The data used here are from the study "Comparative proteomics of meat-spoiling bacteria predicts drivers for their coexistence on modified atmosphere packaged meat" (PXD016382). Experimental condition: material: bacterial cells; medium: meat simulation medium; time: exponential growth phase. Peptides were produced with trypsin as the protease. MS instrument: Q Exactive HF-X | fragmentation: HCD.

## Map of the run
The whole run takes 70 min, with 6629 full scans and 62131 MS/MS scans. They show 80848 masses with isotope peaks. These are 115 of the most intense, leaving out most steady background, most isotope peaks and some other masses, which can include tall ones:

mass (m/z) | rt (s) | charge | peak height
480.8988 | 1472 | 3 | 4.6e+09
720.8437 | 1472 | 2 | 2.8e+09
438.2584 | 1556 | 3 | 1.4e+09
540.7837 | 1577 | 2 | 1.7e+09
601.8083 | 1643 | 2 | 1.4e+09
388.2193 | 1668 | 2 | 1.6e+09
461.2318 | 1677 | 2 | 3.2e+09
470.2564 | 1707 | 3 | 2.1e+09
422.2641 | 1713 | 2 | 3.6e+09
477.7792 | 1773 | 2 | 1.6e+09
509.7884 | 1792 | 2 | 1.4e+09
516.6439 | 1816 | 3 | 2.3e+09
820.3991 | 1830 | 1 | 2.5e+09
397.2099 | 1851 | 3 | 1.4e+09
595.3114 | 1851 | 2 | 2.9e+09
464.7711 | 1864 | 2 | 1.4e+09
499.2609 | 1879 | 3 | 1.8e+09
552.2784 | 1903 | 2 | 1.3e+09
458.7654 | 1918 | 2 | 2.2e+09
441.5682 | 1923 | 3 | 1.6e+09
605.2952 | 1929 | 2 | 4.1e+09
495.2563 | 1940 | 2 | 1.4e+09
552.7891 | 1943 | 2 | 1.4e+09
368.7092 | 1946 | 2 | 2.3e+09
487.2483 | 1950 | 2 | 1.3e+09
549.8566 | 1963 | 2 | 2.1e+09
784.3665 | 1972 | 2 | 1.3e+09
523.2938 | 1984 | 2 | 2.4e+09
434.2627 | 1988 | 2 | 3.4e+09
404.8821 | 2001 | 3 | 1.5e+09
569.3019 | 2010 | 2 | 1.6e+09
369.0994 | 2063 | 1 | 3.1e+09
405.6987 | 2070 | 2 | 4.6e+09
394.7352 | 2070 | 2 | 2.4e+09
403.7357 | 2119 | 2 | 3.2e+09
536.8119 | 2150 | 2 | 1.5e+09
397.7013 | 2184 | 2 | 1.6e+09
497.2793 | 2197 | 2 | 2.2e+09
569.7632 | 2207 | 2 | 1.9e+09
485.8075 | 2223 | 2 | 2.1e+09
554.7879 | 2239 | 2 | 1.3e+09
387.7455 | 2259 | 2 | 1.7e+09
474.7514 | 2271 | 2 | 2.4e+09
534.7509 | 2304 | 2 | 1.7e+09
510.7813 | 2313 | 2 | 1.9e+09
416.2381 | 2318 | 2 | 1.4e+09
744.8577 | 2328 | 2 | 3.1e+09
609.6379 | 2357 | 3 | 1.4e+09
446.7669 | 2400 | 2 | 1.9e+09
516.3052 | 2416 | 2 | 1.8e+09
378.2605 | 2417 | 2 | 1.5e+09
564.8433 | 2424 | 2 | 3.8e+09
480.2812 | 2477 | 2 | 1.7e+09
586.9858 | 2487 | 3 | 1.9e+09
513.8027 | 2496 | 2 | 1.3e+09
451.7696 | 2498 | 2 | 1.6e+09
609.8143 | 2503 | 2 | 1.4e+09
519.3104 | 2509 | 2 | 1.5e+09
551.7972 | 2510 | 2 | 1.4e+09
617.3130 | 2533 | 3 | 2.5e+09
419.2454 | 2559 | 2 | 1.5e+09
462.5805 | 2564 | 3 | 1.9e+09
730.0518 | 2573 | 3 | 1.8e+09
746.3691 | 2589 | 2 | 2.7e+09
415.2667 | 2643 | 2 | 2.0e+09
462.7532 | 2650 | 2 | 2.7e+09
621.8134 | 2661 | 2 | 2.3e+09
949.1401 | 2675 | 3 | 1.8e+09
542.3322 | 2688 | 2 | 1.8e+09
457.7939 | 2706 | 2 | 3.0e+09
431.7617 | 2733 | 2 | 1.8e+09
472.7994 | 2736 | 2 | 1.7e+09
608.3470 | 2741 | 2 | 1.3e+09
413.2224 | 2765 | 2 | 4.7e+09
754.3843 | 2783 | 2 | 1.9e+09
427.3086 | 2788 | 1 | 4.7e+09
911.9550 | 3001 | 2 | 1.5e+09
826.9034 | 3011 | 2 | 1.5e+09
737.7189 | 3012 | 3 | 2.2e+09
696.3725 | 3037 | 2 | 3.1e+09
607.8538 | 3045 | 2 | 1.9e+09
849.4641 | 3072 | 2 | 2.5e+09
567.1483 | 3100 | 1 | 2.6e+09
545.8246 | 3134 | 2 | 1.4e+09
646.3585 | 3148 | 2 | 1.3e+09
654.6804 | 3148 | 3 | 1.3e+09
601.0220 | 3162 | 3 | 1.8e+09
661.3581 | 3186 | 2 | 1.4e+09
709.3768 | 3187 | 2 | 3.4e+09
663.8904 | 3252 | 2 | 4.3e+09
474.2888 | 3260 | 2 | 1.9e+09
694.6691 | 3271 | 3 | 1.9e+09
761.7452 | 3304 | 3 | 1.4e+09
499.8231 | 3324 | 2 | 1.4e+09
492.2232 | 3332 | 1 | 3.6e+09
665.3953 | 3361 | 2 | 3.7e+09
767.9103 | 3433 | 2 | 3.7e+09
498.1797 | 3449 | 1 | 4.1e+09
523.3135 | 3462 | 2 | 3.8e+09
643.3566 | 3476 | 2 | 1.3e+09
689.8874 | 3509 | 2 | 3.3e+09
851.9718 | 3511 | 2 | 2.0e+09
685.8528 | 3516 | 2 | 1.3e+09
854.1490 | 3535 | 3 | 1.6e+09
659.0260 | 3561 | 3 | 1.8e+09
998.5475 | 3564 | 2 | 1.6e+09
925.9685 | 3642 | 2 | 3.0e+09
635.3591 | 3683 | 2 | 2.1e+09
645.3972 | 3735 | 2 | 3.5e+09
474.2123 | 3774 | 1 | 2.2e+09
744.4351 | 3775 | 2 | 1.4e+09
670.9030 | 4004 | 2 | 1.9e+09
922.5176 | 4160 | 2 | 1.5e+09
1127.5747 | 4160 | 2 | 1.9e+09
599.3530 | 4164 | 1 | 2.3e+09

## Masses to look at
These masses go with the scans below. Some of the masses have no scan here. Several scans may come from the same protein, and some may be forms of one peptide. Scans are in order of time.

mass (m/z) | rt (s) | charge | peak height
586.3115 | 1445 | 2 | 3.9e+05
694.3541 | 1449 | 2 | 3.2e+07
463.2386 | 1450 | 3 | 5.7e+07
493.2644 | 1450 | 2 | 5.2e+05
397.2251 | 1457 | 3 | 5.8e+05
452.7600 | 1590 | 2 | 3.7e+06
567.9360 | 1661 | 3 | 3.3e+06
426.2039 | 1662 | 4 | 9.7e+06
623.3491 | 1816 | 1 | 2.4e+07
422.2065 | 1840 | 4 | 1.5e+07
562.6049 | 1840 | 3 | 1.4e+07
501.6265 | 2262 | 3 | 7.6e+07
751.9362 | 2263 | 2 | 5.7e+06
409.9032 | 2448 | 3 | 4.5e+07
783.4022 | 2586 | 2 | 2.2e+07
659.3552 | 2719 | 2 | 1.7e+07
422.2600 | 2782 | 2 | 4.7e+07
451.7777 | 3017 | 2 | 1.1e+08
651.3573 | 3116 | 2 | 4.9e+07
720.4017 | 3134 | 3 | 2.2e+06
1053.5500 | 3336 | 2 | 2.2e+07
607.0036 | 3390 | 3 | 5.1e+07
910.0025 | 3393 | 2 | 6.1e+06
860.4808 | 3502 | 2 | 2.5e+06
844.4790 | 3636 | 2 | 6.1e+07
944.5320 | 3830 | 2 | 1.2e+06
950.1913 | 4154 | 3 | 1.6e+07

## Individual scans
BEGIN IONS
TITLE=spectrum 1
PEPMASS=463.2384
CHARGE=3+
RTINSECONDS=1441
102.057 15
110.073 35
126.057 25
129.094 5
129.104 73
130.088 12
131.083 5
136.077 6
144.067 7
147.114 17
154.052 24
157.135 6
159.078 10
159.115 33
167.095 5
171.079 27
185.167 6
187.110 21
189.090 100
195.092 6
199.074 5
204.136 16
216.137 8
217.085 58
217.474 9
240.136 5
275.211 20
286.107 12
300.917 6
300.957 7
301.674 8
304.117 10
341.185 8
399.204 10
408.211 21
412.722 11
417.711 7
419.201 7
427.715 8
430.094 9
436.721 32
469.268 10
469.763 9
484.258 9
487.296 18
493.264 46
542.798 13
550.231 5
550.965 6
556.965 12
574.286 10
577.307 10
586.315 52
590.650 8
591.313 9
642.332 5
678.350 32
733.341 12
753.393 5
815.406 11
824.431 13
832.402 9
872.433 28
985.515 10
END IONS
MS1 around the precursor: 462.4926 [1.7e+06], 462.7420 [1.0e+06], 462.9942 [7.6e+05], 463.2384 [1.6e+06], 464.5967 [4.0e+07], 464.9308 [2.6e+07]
Leading candidate: SESVIGHSQTGTGK
Reliability: secure, 99%
Peak labels:
147.114,y(1)
204.136,y(2)
591.313,y(6)
678.350,y(7)
815.406,y(8)
408.211,y(8)^2
872.433,y(9)
436.721,y(9)^2
985.515,y(10)
493.264,y(10)^2
542.798,y(11)^2
586.315,y(12)^2
217.085,b(2)
304.117,b(3)
129.104,y(1)-H2O
130.088,y(1)-NH3
187.110,y(2)-NH3
574.286,y(6)-NH3
399.204,y(8)-H2O^2
427.715,y(9)-H2O^2
484.258,y(10)-H2O^2
577.307,y(12)-H2O^2
199.074,b(2)-H2O
286.107,b(3)-H2O
189.090,a(2)
131.083,internal TG-CO
159.078,internal TG
167.095,internal GH-CO
195.092,internal GH
102.057,imm. E
110.073,imm. H

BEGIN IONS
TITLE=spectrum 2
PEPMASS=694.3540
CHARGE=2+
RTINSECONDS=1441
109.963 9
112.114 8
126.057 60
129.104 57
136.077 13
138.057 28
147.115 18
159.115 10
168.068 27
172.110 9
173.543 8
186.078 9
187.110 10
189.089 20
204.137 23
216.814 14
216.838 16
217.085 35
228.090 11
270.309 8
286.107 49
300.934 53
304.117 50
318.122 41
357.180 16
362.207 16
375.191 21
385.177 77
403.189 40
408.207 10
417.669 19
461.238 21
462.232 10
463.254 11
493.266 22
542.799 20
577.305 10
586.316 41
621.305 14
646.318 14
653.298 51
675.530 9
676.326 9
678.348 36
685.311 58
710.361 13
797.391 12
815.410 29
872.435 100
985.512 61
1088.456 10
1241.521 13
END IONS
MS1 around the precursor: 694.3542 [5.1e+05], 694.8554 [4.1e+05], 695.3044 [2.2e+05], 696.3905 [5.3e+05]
Same neutral mass as scan 1, in a different charge state and at about the same time. Recurring here: that scan's y(7), y(8), y(8)^2, y(9), y(10), y(10)^2, y(11)^2 and y(12)^2.
Leading candidate: SESVIGHSQTGTGK
Reliability: secure, 99%
Peak labels:
147.115,y(1)
204.137,y(2)
362.207,y(4)
463.254,y(5)
678.348,y(7)
815.410,y(8)
408.207,y(8)^2
872.435,y(9)
985.512,y(10)
493.266,y(10)^2
542.799,y(11)^2
586.316,y(12)^2
217.085,b(2)
304.117,b(3)
403.189,b(4)
710.361,b(7)
797.391,b(8)
621.305,b(13)^2
129.104,y(1)-H2O
187.110,y(2)-NH3
577.305,y(12)-H2O^2
286.107,b(3)-H2O
385.177,b(4)-H2O
189.089,a(2)
375.191,a(4)

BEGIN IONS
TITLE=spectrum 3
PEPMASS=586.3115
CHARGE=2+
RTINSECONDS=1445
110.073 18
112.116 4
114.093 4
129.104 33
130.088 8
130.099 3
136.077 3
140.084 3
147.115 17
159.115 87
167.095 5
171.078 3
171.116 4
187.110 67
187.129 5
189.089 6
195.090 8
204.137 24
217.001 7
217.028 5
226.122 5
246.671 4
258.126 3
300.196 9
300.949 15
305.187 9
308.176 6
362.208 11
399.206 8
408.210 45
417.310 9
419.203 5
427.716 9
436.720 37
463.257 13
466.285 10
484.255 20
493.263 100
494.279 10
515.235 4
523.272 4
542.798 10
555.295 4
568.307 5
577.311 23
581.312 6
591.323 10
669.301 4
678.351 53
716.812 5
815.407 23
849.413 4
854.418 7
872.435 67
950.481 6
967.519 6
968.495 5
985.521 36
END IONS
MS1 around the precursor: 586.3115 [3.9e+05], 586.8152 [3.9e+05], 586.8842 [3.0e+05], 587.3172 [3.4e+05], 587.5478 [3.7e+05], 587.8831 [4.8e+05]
Compared with scan 1, the neutral mass is about 216.08 Da lighter. Recurring here: scan 1's y(7), y(8), y(8)^2, y(9), y(9)^2, y(10), y(10)^2 and y(11)^2.
Leading candidate: SVIGHSQTGTGK
Reliability: secure, 99%
Peak labels:
147.115,y(1)
204.137,y(2)
305.187,y(3)
362.208,y(4)
463.257,y(5)
591.323,y(6)
678.351,y(7)
815.407,y(8)
408.210,y(8)^2
872.435,y(9)
436.720,y(9)^2
985.521,y(10)
493.263,y(10)^2
542.798,y(11)^2
187.110,b(2)
300.196,b(3)
494.279,b(5)
581.312,b(6)
968.495,b(10)
129.104,y(1)-H2O
130.088,y(1)-NH3
399.206,y(8)-H2O^2
854.418,y(9)-H2O
427.716,y(9)-H2O^2
484.255,y(10)-H2O^2
950.481,b(10)-H2O
159.115,a(2)
466.285,a(5)
577.311,parent-H2O^2
167.095,internal GH-CO
171.116,internal IG
195.090,internal GH
308.176,internal IGH
110.073,imm. H

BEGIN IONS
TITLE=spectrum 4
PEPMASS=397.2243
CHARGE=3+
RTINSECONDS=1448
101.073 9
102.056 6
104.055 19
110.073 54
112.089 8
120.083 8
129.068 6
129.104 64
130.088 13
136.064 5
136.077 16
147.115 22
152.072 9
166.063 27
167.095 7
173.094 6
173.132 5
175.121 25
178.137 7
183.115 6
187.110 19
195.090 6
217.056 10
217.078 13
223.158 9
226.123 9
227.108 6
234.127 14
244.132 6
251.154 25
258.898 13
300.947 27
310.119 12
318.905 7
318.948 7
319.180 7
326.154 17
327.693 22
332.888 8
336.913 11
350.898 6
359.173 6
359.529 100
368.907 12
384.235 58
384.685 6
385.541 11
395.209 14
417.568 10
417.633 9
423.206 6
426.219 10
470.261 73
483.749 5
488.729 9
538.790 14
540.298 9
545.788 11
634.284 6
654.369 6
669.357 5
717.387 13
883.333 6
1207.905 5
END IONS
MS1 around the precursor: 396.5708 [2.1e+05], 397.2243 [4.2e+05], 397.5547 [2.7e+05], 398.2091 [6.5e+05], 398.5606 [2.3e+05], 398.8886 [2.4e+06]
Leading candidate: IHGDIPPRER
Reliability: secure, 99%
Peak labels:
175.121,y(1)
327.693,y(5)^2
384.235,y(6)^2
470.261,y(8)^2
538.790,y(9)^2
359.529,y(9)^3
251.154,b(2)
423.206,b(4)
540.298,y(4)-NH3
319.180,y(5)-NH3^2
223.158,a(2)
395.209,a(4)
310.119,internal HGD
102.056,imm. E
110.073,imm. H
112.089,imm. R-NH3

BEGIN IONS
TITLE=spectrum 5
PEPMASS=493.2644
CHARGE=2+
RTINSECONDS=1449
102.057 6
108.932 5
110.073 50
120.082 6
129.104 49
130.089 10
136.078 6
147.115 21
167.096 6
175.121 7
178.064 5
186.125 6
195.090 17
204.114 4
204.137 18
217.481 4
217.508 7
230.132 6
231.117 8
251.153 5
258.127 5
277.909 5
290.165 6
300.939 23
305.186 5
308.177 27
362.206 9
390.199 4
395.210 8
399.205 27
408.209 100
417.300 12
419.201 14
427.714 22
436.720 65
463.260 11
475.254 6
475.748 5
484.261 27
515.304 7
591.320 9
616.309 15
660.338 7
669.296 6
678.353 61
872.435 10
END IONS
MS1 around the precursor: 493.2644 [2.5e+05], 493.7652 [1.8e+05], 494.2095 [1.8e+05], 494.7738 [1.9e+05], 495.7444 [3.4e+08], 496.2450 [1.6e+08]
Against scan 3, the neutral mass is about 186.09 Da lighter. The peaks in common include that scan's y(3), y(4), y(5), y(6), y(7), y(8)^2, y(9) and y(9)^2. Shifted by that mass: scan 3's b(5) to 308.177 (b(3) here), b(6) to 395.210 (b(4) here).
Leading candidate: IGHSQTGTGK
Reliability: secure, 99%
Peak labels:
147.115,y(1)
204.137,y(2)
305.186,y(3)
362.206,y(4)
463.260,y(5)
591.320,y(6)
678.353,y(7)
408.209,y(8)^2
872.435,y(9)
436.720,y(9)^2
308.177,b(3)
395.210,b(4)
129.104,y(1)-H2O
130.089,y(1)-NH3
186.125,y(2)-H2O
660.338,y(7)-H2O
399.205,y(8)-H2O^2
427.714,y(9)-H2O^2
290.165,b(3)-H2O
484.261,parent-H2O^2
167.096,internal GH-CO
195.090,internal GH
110.073,imm. H

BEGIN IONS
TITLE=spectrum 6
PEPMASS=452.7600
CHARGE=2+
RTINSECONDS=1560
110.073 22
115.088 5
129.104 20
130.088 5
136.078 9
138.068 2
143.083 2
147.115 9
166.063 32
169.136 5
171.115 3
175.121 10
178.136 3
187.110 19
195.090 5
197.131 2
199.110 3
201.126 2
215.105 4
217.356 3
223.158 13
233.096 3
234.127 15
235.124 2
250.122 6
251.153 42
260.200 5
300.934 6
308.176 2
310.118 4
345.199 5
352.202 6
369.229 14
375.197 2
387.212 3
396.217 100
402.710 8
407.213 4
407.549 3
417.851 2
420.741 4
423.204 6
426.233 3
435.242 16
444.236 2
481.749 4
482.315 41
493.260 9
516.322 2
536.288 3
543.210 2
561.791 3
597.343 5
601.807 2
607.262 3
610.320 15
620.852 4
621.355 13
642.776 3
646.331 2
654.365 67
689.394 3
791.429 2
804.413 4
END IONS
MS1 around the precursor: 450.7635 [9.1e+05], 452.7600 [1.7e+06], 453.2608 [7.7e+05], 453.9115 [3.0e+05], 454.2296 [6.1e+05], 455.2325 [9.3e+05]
Compared with scan 4, the neutral mass is about 285.15 Da lighter. Recurring here: that scan's b(2), b(4) and y(1). Moved by the same mass, divided by the ion's charge: that scan's y(9)^2 to 396.217 (y(7)^2 here).
Leading candidate: IHGDIPPR
Reliability: secure, 99%
Peak labels:
175.121,y(1)
369.229,y(3)
482.315,y(4)
597.343,y(5)
654.365,y(6)
791.429,y(7)
396.217,y(7)^2
251.153,b(2)
308.176,b(3)
423.204,b(4)
536.288,b(5)
352.202,y(3)-NH3
387.212,y(7)-H2O^2
223.158,a(2)
195.090,internal HG
310.118,internal HGD
110.073,imm. H

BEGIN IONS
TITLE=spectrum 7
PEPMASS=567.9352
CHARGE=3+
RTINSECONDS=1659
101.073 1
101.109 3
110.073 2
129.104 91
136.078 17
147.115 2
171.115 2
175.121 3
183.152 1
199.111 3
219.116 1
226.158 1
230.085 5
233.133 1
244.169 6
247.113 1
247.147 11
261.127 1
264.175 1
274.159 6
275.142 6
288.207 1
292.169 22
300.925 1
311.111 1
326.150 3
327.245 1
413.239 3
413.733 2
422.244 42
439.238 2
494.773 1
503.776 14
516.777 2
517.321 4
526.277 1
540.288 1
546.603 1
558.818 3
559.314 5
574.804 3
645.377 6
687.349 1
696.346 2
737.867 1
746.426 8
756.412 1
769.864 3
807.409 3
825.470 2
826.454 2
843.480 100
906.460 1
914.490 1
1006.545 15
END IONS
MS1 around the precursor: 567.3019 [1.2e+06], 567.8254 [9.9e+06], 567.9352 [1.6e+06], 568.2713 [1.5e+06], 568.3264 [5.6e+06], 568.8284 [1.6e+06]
Leading candidate: YM(ox)ENPHYEHIQPK
Reliability: probable, 90%
Peak labels:
147.115,y(1)
244.169,y(2)
914.490,y(7)
526.277,y(8)^2
574.804,y(9)^2
696.346,y(11)^2
769.864,y(12)^2
311.111,b(2)
129.104,y(1)-H2O
226.158,y(2)-H2O
687.349,y(11)-H2O^2
737.867,y(12)-CH4SO^2
247.113,b(2)-CH4SO
546.603,parent-CH4SO^3
101.073,imm. Q
101.109,imm. K
110.073,imm. H
136.078,imm. Y
Probable co-eluting peptide: KYPTQTQLR, charge 2, m/z 567.82; its peaks: y(1) 175.121, y(2) 288.207, b(2) 292.169, y(5) 645.377, y(6) 746.426, y(7) 843.480, y(8) 1006.545

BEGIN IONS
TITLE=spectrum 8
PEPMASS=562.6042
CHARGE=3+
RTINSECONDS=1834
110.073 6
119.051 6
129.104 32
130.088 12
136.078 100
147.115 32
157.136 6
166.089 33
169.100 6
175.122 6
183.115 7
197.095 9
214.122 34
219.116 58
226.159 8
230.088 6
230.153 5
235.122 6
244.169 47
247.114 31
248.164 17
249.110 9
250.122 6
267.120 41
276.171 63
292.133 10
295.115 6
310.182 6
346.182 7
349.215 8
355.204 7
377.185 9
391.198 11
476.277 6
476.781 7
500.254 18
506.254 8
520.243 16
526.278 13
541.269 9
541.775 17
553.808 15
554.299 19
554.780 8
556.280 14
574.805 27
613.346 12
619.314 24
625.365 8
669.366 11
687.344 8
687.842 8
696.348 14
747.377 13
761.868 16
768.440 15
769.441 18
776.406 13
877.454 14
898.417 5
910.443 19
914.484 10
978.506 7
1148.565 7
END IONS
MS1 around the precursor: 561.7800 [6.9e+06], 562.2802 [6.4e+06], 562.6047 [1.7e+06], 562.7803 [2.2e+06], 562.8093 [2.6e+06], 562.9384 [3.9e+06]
Against scan 7, the neutral mass is about 15.99 Da lighter. Recurring here: scan 7's y(1), y(2), y(7), y(8)^2, y(9)^2 and y(11)^2. Moved by the same mass, divided by the ion's charge: scan 7's b(2) to 295.115, y(12)^2 to 761.868.
Leading candidate: YMENPHYEHIQPK
Reliability: secure, 99%
Peak labels:
147.115,y(1)
244.169,y(2)
914.484,y(7)
526.278,y(8)^2
574.805,y(9)^2
696.348,y(11)^2
761.868,y(12)^2
295.115,b(2)
129.104,y(1)-H2O
130.088,y(1)-NH3
226.159,y(2)-H2O
355.204,y(3)-NH3
687.344,y(11)-H2O^2
687.842,y(11)-NH3^2
267.120,a(2)
110.073,imm. H
136.078,imm. Y
Probable co-eluting peptide: RVEDIYTTK, charge 2, m/z 562.81; its peaks: y(2) 248.164, y(3) 349.215, b(4) 500.254, y(5) 625.365, b(6) 776.406, b(7) 877.454, b(8) 978.506

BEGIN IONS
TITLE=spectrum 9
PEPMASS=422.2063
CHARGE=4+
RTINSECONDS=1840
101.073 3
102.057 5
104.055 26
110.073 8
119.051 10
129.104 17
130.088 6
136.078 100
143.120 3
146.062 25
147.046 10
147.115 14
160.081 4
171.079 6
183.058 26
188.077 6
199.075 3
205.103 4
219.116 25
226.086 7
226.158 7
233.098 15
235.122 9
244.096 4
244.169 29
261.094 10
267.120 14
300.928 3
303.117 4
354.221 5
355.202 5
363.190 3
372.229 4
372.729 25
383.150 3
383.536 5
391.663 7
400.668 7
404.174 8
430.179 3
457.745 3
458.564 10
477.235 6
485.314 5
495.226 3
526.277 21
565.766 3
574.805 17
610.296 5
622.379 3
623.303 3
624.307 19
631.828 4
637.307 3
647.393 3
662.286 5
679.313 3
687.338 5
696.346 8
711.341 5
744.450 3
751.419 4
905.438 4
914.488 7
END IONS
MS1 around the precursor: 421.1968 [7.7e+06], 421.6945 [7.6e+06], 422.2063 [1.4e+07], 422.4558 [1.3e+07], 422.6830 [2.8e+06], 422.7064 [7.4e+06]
Same neutral mass as scan 8, at another charge and at about the same time. The peaks in common include scan 8's y(1), y(2), y(7), y(8)^2, y(9)^2 and y(11)^2.
Leading candidate: YMENPHYEHIQPK
Reliability: secure, 99%
Peak labels:
147.115,y(1)
244.169,y(2)
372.229,y(3)
485.314,y(4)
622.379,y(5)
751.419,y(6)
914.488,y(7)
457.745,y(7)^2
526.277,y(8)^2
574.805,y(9)^2
383.536,y(9)^3
631.828,y(10)^2
696.346,y(11)^2
129.104,y(1)-H2O
130.088,y(1)-NH3
226.158,y(2)-H2O
354.221,y(3)-H2O
355.202,y(3)-NH3
687.338,y(11)-H2O^2
267.120,a(2)
226.086,internal EN-H2O
233.098,internal ME-CO
235.122,internal PH
244.096,internal EN
261.094,internal ME
430.179,internal HYE
101.073,imm. Q
102.057,imm. E
104.055,imm. M
110.073,imm. H
136.078,imm. Y

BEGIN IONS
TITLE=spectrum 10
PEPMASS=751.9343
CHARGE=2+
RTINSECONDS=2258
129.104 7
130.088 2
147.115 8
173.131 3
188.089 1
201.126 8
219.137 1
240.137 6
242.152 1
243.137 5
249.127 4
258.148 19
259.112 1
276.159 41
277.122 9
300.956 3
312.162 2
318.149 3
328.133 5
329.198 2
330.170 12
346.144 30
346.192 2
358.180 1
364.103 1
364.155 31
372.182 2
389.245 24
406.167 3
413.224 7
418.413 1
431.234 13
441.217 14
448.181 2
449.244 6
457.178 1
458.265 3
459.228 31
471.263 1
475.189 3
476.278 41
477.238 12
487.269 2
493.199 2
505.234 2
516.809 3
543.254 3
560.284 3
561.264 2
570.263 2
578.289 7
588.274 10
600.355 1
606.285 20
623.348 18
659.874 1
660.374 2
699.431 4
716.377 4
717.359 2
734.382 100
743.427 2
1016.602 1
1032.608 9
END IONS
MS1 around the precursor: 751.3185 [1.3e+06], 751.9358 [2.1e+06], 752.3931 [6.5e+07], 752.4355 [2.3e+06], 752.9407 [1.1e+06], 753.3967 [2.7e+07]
Leading candidate: LAGTQPHVVIGTPGR
Reliability: probable, 90%
Peak labels:
329.198,y(3)
487.269,y(5)
600.355,y(6)
699.431,y(7)
1032.608,y(10)
516.809,y(10)^2
659.874,y(13)^2
242.152,b(3)
471.263,b(5)
1016.602,b(10)
413.224,y(4)-NH3
743.427,parent-NH3^2

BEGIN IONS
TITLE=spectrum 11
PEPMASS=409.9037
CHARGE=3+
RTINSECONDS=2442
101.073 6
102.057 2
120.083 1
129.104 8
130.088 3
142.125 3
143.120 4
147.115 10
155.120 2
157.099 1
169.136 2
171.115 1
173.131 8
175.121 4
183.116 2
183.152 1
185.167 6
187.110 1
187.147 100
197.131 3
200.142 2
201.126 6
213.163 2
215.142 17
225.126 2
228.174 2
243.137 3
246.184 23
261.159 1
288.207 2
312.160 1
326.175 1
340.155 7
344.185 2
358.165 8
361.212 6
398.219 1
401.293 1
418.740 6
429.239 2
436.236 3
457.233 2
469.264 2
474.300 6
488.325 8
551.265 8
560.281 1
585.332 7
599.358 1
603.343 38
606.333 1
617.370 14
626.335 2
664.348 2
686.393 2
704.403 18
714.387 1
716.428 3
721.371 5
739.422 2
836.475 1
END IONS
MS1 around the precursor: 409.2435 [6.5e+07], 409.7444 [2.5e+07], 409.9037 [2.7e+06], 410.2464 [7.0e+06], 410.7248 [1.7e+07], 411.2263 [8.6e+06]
Leading candidate: unknown

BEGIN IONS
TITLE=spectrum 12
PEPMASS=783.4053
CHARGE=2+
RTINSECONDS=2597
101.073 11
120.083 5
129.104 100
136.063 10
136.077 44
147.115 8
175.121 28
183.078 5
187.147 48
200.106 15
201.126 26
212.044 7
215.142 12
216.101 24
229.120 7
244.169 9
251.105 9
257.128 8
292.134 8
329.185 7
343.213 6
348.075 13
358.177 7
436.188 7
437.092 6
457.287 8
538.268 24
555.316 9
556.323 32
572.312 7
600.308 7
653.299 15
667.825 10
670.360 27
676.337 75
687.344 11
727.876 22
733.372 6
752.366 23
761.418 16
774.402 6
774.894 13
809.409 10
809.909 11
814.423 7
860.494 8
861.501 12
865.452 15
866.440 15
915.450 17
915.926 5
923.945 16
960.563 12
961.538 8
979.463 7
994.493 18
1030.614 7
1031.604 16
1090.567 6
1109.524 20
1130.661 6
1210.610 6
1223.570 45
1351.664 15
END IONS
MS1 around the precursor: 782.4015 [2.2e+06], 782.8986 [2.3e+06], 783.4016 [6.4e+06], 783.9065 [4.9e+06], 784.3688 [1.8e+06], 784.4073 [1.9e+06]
Leading candidate: TIKNDEIVDTFDR
Reliability: secure, 99%
Peak labels:
175.121,y(1)
538.268,y(4)
653.299,y(5)
752.366,y(6)
865.452,y(7)
994.493,y(8)
1109.524,y(9)
1223.570,y(10)
1351.664,y(11)
676.337,y(11)^2
215.142,b(2)
457.287,b(4)
572.312,b(5)
667.825,y(11)-NH3^2
687.344,b(12)-H2O^2
187.147,a(2)
774.402,parent-H2O^2
774.894,parent-NH3^2
358.177,internal KND
120.083,imm. F

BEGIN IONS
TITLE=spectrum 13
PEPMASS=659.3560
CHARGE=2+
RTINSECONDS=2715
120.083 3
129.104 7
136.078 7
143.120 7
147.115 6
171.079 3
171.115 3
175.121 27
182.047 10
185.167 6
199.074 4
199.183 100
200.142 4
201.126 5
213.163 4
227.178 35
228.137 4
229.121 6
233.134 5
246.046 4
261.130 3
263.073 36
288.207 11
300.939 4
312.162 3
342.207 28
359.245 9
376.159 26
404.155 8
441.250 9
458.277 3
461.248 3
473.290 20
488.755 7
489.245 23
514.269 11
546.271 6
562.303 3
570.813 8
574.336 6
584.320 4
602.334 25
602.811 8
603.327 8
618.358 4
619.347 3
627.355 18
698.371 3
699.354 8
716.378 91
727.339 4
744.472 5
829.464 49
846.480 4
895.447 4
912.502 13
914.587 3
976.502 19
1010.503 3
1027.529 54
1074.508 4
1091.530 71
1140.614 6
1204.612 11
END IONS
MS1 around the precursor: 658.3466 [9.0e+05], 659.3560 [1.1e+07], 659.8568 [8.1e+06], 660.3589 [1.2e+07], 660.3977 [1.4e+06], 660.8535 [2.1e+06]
Leading candidate: ILDM(ox)INENALR
Reliability: secure, 99%
Peak labels:
175.121,y(1)
288.207,y(2)
359.245,y(3)
473.290,y(4)
602.334,y(5)
829.464,y(7)
976.502,y(8)
488.755,y(8)^2
1091.530,y(9)
546.271,y(9)^2
1204.612,y(10)
602.811,y(10)^2
227.178,b(2)
342.207,b(3)
489.245,b(4)
716.378,b(6)
698.371,y(6)-H2O
699.354,y(6)-NH3
912.502,y(8)-CH4SO
1027.529,y(9)-CH4SO
1074.508,y(9)-NH3
514.269,y(9)-CH4SO^2
1140.614,y(10)-CH4SO
570.813,y(10)-CH4SO^2
584.320,b(5)-H2O
199.183,a(2)
461.248,a(4)
627.355,parent-CH4SO^2
200.142,internal IN-CO
201.126,internal LD-CO
228.137,internal IN
229.121,internal LD
233.134,internal M(ox)I-CO
261.130,internal M(ox)I
263.073,internal DM(ox)
376.159,internal LDM(ox)

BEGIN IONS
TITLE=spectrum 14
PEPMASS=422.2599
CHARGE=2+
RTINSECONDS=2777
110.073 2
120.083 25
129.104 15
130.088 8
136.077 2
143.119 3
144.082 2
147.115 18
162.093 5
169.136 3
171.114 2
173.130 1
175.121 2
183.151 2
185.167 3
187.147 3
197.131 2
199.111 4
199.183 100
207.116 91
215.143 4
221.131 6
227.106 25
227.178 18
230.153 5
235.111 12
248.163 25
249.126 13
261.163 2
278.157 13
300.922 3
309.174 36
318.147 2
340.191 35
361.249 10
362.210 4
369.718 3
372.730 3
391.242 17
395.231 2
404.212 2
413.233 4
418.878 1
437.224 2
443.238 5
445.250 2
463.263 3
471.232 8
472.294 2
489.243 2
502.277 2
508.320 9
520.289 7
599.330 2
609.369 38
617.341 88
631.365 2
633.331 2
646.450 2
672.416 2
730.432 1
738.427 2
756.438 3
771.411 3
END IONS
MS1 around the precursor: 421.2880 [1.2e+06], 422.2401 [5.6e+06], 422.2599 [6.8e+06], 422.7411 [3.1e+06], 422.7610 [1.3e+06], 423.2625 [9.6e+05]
Leading candidate: LIPEIMK
Reliability: probable, 95%
Peak labels:
147.115,y(1)
278.157,y(2)
391.242,y(3)
520.289,y(4)
617.341,y(5)
309.174,y(5)^2
730.432,y(6)
227.178,b(2)
129.104,y(1)-H2O
130.088,y(1)-NH3
502.277,y(4)-H2O
599.330,y(5)-H2O
199.183,a(2)
199.111,internal PE-CO
227.106,internal PE
340.191,internal IPE
471.232,internal PEIM
Probable co-eluting peptide: SFTFITK, charge 2, m/z 422.24; its peaks: b(2) 235.111, y(2) 248.163, y(3) 361.249, y(4) 508.320, y(5) 609.369, y(6) 756.438

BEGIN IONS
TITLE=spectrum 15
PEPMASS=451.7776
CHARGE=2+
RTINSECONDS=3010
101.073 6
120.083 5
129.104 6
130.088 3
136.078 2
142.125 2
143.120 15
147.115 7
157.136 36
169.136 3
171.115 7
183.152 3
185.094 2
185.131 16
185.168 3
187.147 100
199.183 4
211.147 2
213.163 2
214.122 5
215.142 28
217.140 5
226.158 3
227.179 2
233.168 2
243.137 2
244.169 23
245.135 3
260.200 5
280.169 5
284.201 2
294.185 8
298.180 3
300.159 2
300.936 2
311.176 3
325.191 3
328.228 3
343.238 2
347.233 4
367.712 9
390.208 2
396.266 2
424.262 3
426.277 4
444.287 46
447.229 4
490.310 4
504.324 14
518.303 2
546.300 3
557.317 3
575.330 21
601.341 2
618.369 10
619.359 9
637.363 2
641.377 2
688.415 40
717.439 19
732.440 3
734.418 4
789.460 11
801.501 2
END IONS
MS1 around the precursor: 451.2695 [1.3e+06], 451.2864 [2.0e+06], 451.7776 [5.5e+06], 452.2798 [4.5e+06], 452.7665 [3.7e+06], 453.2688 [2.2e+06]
Leading candidate: LGIEFVPK
Reliability: secure, 99%
Peak labels:
147.115,y(1)
244.169,y(2)
343.238,y(3)
490.310,y(4)
619.359,y(5)
732.440,y(6)
789.460,y(7)
171.115,b(2)
284.201,b(3)
129.104,y(1)-H2O
130.088,y(1)-NH3
226.158,y(2)-H2O
601.341,y(5)-H2O
641.377,b(6)-H2O
143.120,a(2)
120.083,imm. F

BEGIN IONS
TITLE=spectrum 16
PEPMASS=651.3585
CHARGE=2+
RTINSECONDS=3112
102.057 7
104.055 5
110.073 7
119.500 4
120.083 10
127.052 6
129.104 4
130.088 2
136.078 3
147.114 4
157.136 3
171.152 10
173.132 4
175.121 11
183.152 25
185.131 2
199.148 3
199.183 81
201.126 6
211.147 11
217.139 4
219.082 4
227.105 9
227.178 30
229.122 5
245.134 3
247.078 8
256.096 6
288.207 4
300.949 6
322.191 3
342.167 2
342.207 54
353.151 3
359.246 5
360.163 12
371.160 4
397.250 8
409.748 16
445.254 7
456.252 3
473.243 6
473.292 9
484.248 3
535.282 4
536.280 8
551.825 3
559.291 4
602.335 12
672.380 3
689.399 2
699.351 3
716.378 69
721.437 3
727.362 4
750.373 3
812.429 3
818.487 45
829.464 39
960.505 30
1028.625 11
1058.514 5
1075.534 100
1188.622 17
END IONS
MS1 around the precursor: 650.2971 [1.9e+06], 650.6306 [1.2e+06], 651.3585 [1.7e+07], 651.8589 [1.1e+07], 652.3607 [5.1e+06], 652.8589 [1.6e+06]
Against scan 13, this peptide measures about 15.99 Da lighter. Shared peaks include scan 13's b(2), b(3), y(1), y(2), y(3), y(4), y(5) and y(7). Shifted by that mass: scan 13's y(8) to 960.505, y(9) to 1075.534, y(10) to 1188.622.
Leading candidate: ILDMINENALR
Reliability: secure, 99%
Peak labels:
175.121,y(1)
288.207,y(2)
359.246,y(3)
473.292,y(4)
602.335,y(5)
716.378,y(6)
829.464,y(7)
960.505,y(8)
1075.534,y(9)
1188.622,y(10)
227.178,b(2)
342.207,b(3)
699.351,y(6)-NH3
812.429,y(7)-NH3
1058.514,y(9)-NH3
199.183,a(2)
157.136,internal AL-CO
185.131,internal AL
201.126,internal LD-CO
217.139,internal MI-CO
219.082,internal DM-CO
229.122,internal LD
245.134,internal MI
247.078,internal DM
360.163,internal LDM
102.057,imm. E
104.055,imm. M
Probable co-eluting peptide: GSEPIPAATAFIK, charge 2, m/z 651.37; its peaks: y(1) 147.114, b(4) 371.160, b(5) 484.248, y(7) 721.437, y(8) 818.487, y(10) 1028.625

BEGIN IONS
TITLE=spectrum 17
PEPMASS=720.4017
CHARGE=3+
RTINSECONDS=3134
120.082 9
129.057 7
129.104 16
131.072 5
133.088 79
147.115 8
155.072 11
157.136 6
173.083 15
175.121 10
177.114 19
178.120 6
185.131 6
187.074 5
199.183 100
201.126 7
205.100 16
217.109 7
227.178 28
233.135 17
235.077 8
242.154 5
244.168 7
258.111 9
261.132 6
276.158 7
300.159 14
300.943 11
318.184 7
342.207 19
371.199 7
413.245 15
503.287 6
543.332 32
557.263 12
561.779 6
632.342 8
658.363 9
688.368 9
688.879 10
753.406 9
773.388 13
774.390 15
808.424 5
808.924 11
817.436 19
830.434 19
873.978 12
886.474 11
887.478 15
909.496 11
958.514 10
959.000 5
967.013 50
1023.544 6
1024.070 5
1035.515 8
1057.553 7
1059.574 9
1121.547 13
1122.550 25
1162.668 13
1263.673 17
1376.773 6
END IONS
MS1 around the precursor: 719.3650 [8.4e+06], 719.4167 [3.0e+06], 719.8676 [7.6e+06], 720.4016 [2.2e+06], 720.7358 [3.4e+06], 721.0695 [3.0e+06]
Leading candidate: LIDAIQEIGFTKPTEVQEK
Reliability: secure, 99%
Peak labels:
147.115,y(1)
276.158,y(2)
503.287,y(4)
830.434,y(7)
1059.574,y(9)
1263.673,y(11)
632.342,y(11)^2
688.879,y(12)^2
753.406,y(13)^2
817.436,y(14)^2
873.978,y(15)^2
909.496,y(16)^2
967.013,y(17)^2
1023.544,y(18)^2
227.178,b(2)
342.207,b(3)
413.245,b(4)
129.104,y(1)-H2O
808.424,y(14)-H2O^2
808.924,y(14)-NH3^2
199.183,a(2)
157.136,internal AI-CO
185.131,internal AI
187.074,internal DA
205.100,internal GF
242.154,internal IQ
258.111,internal QE
300.159,internal IDA
318.184,internal IGF
371.199,internal IQE
120.082,imm. F

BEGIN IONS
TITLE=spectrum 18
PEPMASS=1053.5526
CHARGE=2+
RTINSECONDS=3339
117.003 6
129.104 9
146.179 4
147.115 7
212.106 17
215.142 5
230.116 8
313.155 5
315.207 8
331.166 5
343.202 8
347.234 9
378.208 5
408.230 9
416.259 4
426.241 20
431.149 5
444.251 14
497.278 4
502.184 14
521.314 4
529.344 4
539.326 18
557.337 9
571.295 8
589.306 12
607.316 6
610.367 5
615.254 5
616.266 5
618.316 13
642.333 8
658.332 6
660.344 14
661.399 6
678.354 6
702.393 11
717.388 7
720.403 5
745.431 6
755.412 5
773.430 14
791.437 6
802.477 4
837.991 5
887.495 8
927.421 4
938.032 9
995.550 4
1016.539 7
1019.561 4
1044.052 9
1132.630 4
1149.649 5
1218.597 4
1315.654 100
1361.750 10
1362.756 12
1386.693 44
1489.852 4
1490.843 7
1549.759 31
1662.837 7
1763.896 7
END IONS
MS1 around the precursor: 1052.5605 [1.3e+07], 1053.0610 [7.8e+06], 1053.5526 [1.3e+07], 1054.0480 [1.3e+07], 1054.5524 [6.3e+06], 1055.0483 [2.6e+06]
Leading candidate: GTAITLYAPSDEGLVNDIEK
Reliability: secure, 99%
Peak labels:
147.115,y(1)
618.316,y(5)
717.388,y(6)
887.495,y(8)
1016.539,y(9)
1218.597,y(11)
1315.654,y(12)
658.332,y(12)^2
1386.693,y(13)
1549.759,y(14)
1662.837,y(15)
1763.896,y(16)
230.116,b(3)
343.202,b(4)
444.251,b(5)
557.337,b(6)
720.403,b(7)
791.437,b(8)
129.104,y(1)-H2O
212.106,b(3)-H2O
426.241,b(5)-H2O
539.326,b(6)-H2O
702.393,b(7)-H2O
773.430,b(8)-H2O
315.207,a(4)
416.259,a(5)
529.344,a(6)
215.142,internal IT
378.208,internal TLY

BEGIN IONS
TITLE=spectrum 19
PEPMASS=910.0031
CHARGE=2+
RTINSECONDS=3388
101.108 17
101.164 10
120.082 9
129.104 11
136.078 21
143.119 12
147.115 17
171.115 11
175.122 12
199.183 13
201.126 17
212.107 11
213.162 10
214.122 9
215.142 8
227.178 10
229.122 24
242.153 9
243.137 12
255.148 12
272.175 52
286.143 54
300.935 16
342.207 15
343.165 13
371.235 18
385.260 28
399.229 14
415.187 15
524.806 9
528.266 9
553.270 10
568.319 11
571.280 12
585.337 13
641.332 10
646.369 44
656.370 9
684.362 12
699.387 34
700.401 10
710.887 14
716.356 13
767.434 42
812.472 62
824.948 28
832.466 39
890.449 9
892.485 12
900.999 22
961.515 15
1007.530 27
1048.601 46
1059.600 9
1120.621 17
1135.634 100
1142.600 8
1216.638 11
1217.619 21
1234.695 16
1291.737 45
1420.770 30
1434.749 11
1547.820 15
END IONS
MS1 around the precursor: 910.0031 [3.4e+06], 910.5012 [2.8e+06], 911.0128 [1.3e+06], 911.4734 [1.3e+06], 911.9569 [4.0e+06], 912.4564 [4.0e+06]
Leading candidate: GIDIEGVSHVINAEIPR
Reliability: secure, 99%
Peak labels:
175.122,y(1)
272.175,y(2)
385.260,y(3)
585.337,y(5)
699.387,y(6)
812.472,y(7)
1048.601,y(9)
524.806,y(9)^2
1135.634,y(10)
568.319,y(10)^2
1234.695,y(11)
1291.737,y(12)
646.369,y(12)^2
1420.770,y(13)
710.887,y(13)^2
767.434,y(14)^2
824.948,y(15)^2
171.115,b(2)
286.143,b(3)
399.229,b(4)
528.266,b(5)
684.362,b(7)
1007.530,b(10)
1120.621,b(11)
1434.749,b(14)
1547.820,b(15)
255.148,y(2)-NH3
890.449,b(9)-H2O
1216.638,b(12)-H2O
1217.619,b(12)-NH3
143.119,a(2)
371.235,a(4)
656.370,a(7)
900.999,parent-H2O^2
201.126,internal ID-CO
213.162,internal VI
215.142,internal IE-CO
229.122,internal ID
243.137,internal IE
342.207,internal IDI
415.187,internal DIEG

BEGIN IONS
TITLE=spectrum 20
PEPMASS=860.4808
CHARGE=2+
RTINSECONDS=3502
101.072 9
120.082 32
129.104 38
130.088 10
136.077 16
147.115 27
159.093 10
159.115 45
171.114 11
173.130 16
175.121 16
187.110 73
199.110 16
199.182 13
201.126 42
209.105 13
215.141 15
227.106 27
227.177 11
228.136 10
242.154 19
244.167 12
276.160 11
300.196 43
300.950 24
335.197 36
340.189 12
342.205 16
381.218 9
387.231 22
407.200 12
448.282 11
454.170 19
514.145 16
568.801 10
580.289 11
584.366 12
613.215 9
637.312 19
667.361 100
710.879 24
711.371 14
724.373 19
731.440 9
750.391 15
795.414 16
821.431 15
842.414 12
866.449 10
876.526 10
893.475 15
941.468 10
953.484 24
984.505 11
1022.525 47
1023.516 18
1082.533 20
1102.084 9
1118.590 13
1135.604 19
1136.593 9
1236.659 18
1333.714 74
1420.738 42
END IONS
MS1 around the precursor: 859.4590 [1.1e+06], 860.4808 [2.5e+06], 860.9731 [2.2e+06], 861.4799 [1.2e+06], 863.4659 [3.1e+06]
Leading candidate: SVISPTIENW(diox)LISTK
Reliability: probable, 85%
Peak labels:
147.115,y(1)
335.197,y(3)
448.282,y(4)
893.475,y(7)
1022.525,y(8)
1135.604,y(9)
1236.659,y(10)
1333.714,y(11)
667.361,y(11)^2
1420.738,y(12)
710.879,y(12)^2
187.110,b(2)
300.196,b(3)
387.231,b(4)
129.104,y(1)-H2O
130.088,y(1)-NH3
1118.590,y(9)-NH3
159.115,a(2)
171.114,internal PT-CO
173.130,internal IS-CO
199.110,internal PT
199.182,internal LI-CO
201.126,internal IS
215.141,internal TI
227.177,internal LI
159.093,imm. W

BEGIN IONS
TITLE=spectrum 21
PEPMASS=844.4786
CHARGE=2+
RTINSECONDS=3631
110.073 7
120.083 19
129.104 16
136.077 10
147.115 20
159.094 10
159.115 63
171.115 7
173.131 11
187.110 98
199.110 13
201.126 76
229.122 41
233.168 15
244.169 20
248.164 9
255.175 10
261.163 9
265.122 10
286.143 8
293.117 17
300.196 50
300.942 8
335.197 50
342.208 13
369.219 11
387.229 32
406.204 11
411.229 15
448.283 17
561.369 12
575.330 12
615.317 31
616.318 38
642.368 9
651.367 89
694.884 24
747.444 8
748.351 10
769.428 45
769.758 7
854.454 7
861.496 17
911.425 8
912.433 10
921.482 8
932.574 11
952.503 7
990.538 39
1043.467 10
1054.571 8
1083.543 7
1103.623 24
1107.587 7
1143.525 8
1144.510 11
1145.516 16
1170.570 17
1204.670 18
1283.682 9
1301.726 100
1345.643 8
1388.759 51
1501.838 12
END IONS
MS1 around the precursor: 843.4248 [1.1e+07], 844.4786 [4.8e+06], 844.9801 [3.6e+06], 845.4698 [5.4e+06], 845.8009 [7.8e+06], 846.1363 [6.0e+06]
Relative to scan 20, the neutral mass is about 32.00 Da lighter. Recurring here: that scan's b(2), b(3), b(4), y(1), y(3) and y(4). Shifted by that mass, divided by the ion's charge: scan 20's y(8) to 990.538, y(9) to 1103.623, y(10) to 1204.670, y(11) to 1301.726, y(11)^2 to 651.367.
Leading candidate: SVISPTIENWLISTK
Reliability: secure, 99%
Peak labels:
147.115,y(1)
248.164,y(2)
335.197,y(3)
448.283,y(4)
561.369,y(5)
747.444,y(6)
861.496,y(7)
990.538,y(8)
1103.623,y(9)
1204.670,y(10)
1301.726,y(11)
651.367,y(11)^2
1388.759,y(12)
694.884,y(12)^2
1501.838,y(13)
187.110,b(2)
300.196,b(3)
387.229,b(4)
129.104,y(1)-H2O
642.368,y(11)-H2O^2
369.219,b(4)-H2O
159.115,a(2)
171.115,internal PT-CO
173.131,internal IS-CO
199.110,internal PT
201.126,internal IS
286.143,internal SPT
159.094,imm. W

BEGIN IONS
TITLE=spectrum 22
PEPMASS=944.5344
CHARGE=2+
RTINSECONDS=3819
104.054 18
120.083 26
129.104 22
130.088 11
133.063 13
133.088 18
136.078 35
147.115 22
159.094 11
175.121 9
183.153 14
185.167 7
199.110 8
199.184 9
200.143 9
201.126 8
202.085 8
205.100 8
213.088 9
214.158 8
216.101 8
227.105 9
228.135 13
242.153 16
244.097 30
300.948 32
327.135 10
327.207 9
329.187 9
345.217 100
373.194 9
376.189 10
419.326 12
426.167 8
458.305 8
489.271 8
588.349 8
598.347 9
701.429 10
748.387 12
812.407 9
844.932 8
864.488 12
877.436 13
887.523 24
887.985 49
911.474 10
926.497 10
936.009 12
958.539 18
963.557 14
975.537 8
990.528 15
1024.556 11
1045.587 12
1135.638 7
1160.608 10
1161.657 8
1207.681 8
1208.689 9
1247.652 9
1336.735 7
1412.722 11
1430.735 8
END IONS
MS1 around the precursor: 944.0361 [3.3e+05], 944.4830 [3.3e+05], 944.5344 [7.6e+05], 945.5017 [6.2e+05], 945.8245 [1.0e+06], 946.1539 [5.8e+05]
Leading candidate: LPNNLQ(deam)MLVFSATIPTK
Reliability: uncertain, 55%
Runners-up: LPNN(deam)LQMLVFSATIPTK - outside chance, 30%; LPN(deam)NLQMLVFSATIPTK - outside chance, 10%
Localization is not certain.
Peak labels under the best match:
147.115,y(1)
345.217,y(3)
458.305,y(4)
864.488,y(8)
963.557,y(9)
1207.681,y(11)
1336.735,y(12)
887.985,y(16)^2
812.407,b(7)
1024.556,b(9)
1430.735,b(13)
129.104,y(1)-H2O
130.088,y(1)-NH3
327.207,y(3)-H2O
1412.722,b(13)-H2O
183.153,a(2)
936.009,parent-NH3^2
104.054,imm. M
120.083,imm. F
1208.689,y(11) iso1

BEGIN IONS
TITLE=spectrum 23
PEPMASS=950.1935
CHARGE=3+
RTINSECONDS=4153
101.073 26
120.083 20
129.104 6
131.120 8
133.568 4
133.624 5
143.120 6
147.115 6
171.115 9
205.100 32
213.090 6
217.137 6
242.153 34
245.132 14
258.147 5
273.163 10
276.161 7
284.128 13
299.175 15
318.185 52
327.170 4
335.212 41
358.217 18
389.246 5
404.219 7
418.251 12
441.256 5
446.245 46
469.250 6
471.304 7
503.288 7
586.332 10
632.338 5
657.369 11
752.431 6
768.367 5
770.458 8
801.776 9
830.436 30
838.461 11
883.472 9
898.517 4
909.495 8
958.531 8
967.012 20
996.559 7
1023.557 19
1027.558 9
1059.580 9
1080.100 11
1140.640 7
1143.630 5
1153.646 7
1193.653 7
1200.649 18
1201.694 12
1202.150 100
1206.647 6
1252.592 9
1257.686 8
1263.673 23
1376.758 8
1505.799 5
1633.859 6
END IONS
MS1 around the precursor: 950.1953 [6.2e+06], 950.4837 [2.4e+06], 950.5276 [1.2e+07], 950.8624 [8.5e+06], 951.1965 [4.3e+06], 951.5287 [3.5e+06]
Relative to scan 17, this peptide measures about 689.38 Da heavier. Recurring here: scan 17's y(4), y(7), y(9), y(11), y(11)^2, y(16)^2, y(17)^2 and y(18)^2.
Leading candidate: FGLQPFLIDAIQEIGFTKPTEVQEK
Reliability: secure, 99%
Peak labels:
147.115,y(1)
276.161,y(2)
404.219,y(3)
503.288,y(4)
830.436,y(7)
958.531,y(8)
1059.580,y(9)
1206.647,y(10)
1263.673,y(11)
632.338,y(11)^2
1376.758,y(12)
1505.799,y(13)
1633.859,y(14)
909.495,y(16)^2
967.012,y(17)^2
1023.557,y(18)^2
1080.100,y(19)^2
1202.150,y(21)^2
205.100,b(2)
318.185,b(3)
446.245,b(4)
129.104,y(1)-H2O
258.147,y(2)-H2O
1193.653,y(21)-NH3^2
1257.686,y(22)-NH3^2
418.251,a(4)
143.120,internal GL-CO
171.115,internal GL
217.137,internal PF-CO
242.153,internal LQ
245.132,internal PF
299.175,internal GLQ
358.217,internal PFL
471.304,internal PFLI
586.332,internal PFLID
657.369,internal PFLIDA
101.073,imm. Q
120.083,imm. F

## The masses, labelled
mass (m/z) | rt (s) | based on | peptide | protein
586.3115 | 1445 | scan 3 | SVIGHSQTGTGK | cshB
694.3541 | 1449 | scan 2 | SESVIGHSQTGTGK | cshB
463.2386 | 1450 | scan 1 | SESVIGHSQTGTGK | cshB
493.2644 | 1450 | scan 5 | IGHSQTGTGK | cshB
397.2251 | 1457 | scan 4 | IHGDIPPRER | cshB
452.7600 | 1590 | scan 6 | IHGDIPPR | cshB
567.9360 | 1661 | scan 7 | YM(ox)ENPHYEHIQPK | cshB
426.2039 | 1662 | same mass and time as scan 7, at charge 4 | YM(ox)ENPHYEHIQPK | cshB
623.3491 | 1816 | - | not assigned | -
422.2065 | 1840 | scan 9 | YMENPHYEHIQPK | cshB
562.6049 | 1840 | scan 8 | YMENPHYEHIQPK | cshB
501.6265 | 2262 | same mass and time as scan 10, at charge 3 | LAGTQPHVVIGTPGR | cshB
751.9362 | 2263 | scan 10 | LAGTQPHVVIGTPGR | cshB
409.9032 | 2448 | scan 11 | not assigned | -
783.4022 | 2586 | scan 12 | TIKNDEIVDTFDR | cshB
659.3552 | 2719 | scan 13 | ILDM(ox)INENALR | cshB
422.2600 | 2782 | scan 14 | LIPEIMK | cshB
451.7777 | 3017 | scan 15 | LGIEFVPK | cshB
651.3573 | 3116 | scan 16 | ILDMINENALR | cshB
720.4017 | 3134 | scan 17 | LIDAIQEIGFTKPTEVQEK | cshB
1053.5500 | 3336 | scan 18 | GTAITLYAPSDEGLVNDIEK | cshB
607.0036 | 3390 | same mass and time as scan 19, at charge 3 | GIDIEGVSHVINAEIPR | cshB
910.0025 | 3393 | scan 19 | GIDIEGVSHVINAEIPR | cshB
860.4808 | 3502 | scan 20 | SVISPTIENW(diox)LISTK | cshB
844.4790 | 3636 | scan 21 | SVISPTIENWLISTK | cshB
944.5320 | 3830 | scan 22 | LPNNLQ(deam)MLVFSATIPTK (site uncertain) | cshB
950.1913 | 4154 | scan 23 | FGLQPFLIDAIQEIGFTKPTEVQEK | cshB

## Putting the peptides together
- Scans 1, 2, 3, 4, 5, 6, 7, 8, 9, 10, 12, 13, 14, 15, 16, 17, 18, 19, 20, 21, 22 and 23: 17 peptides of DEAD-box ATP-dependent RNA helicase CshB (cshB, A0AAW9K4T5). These scans cover residues 8-53, 120-145, 176-192, 200-227, 274-283, 307-323 and 342-382 of its 449 residues.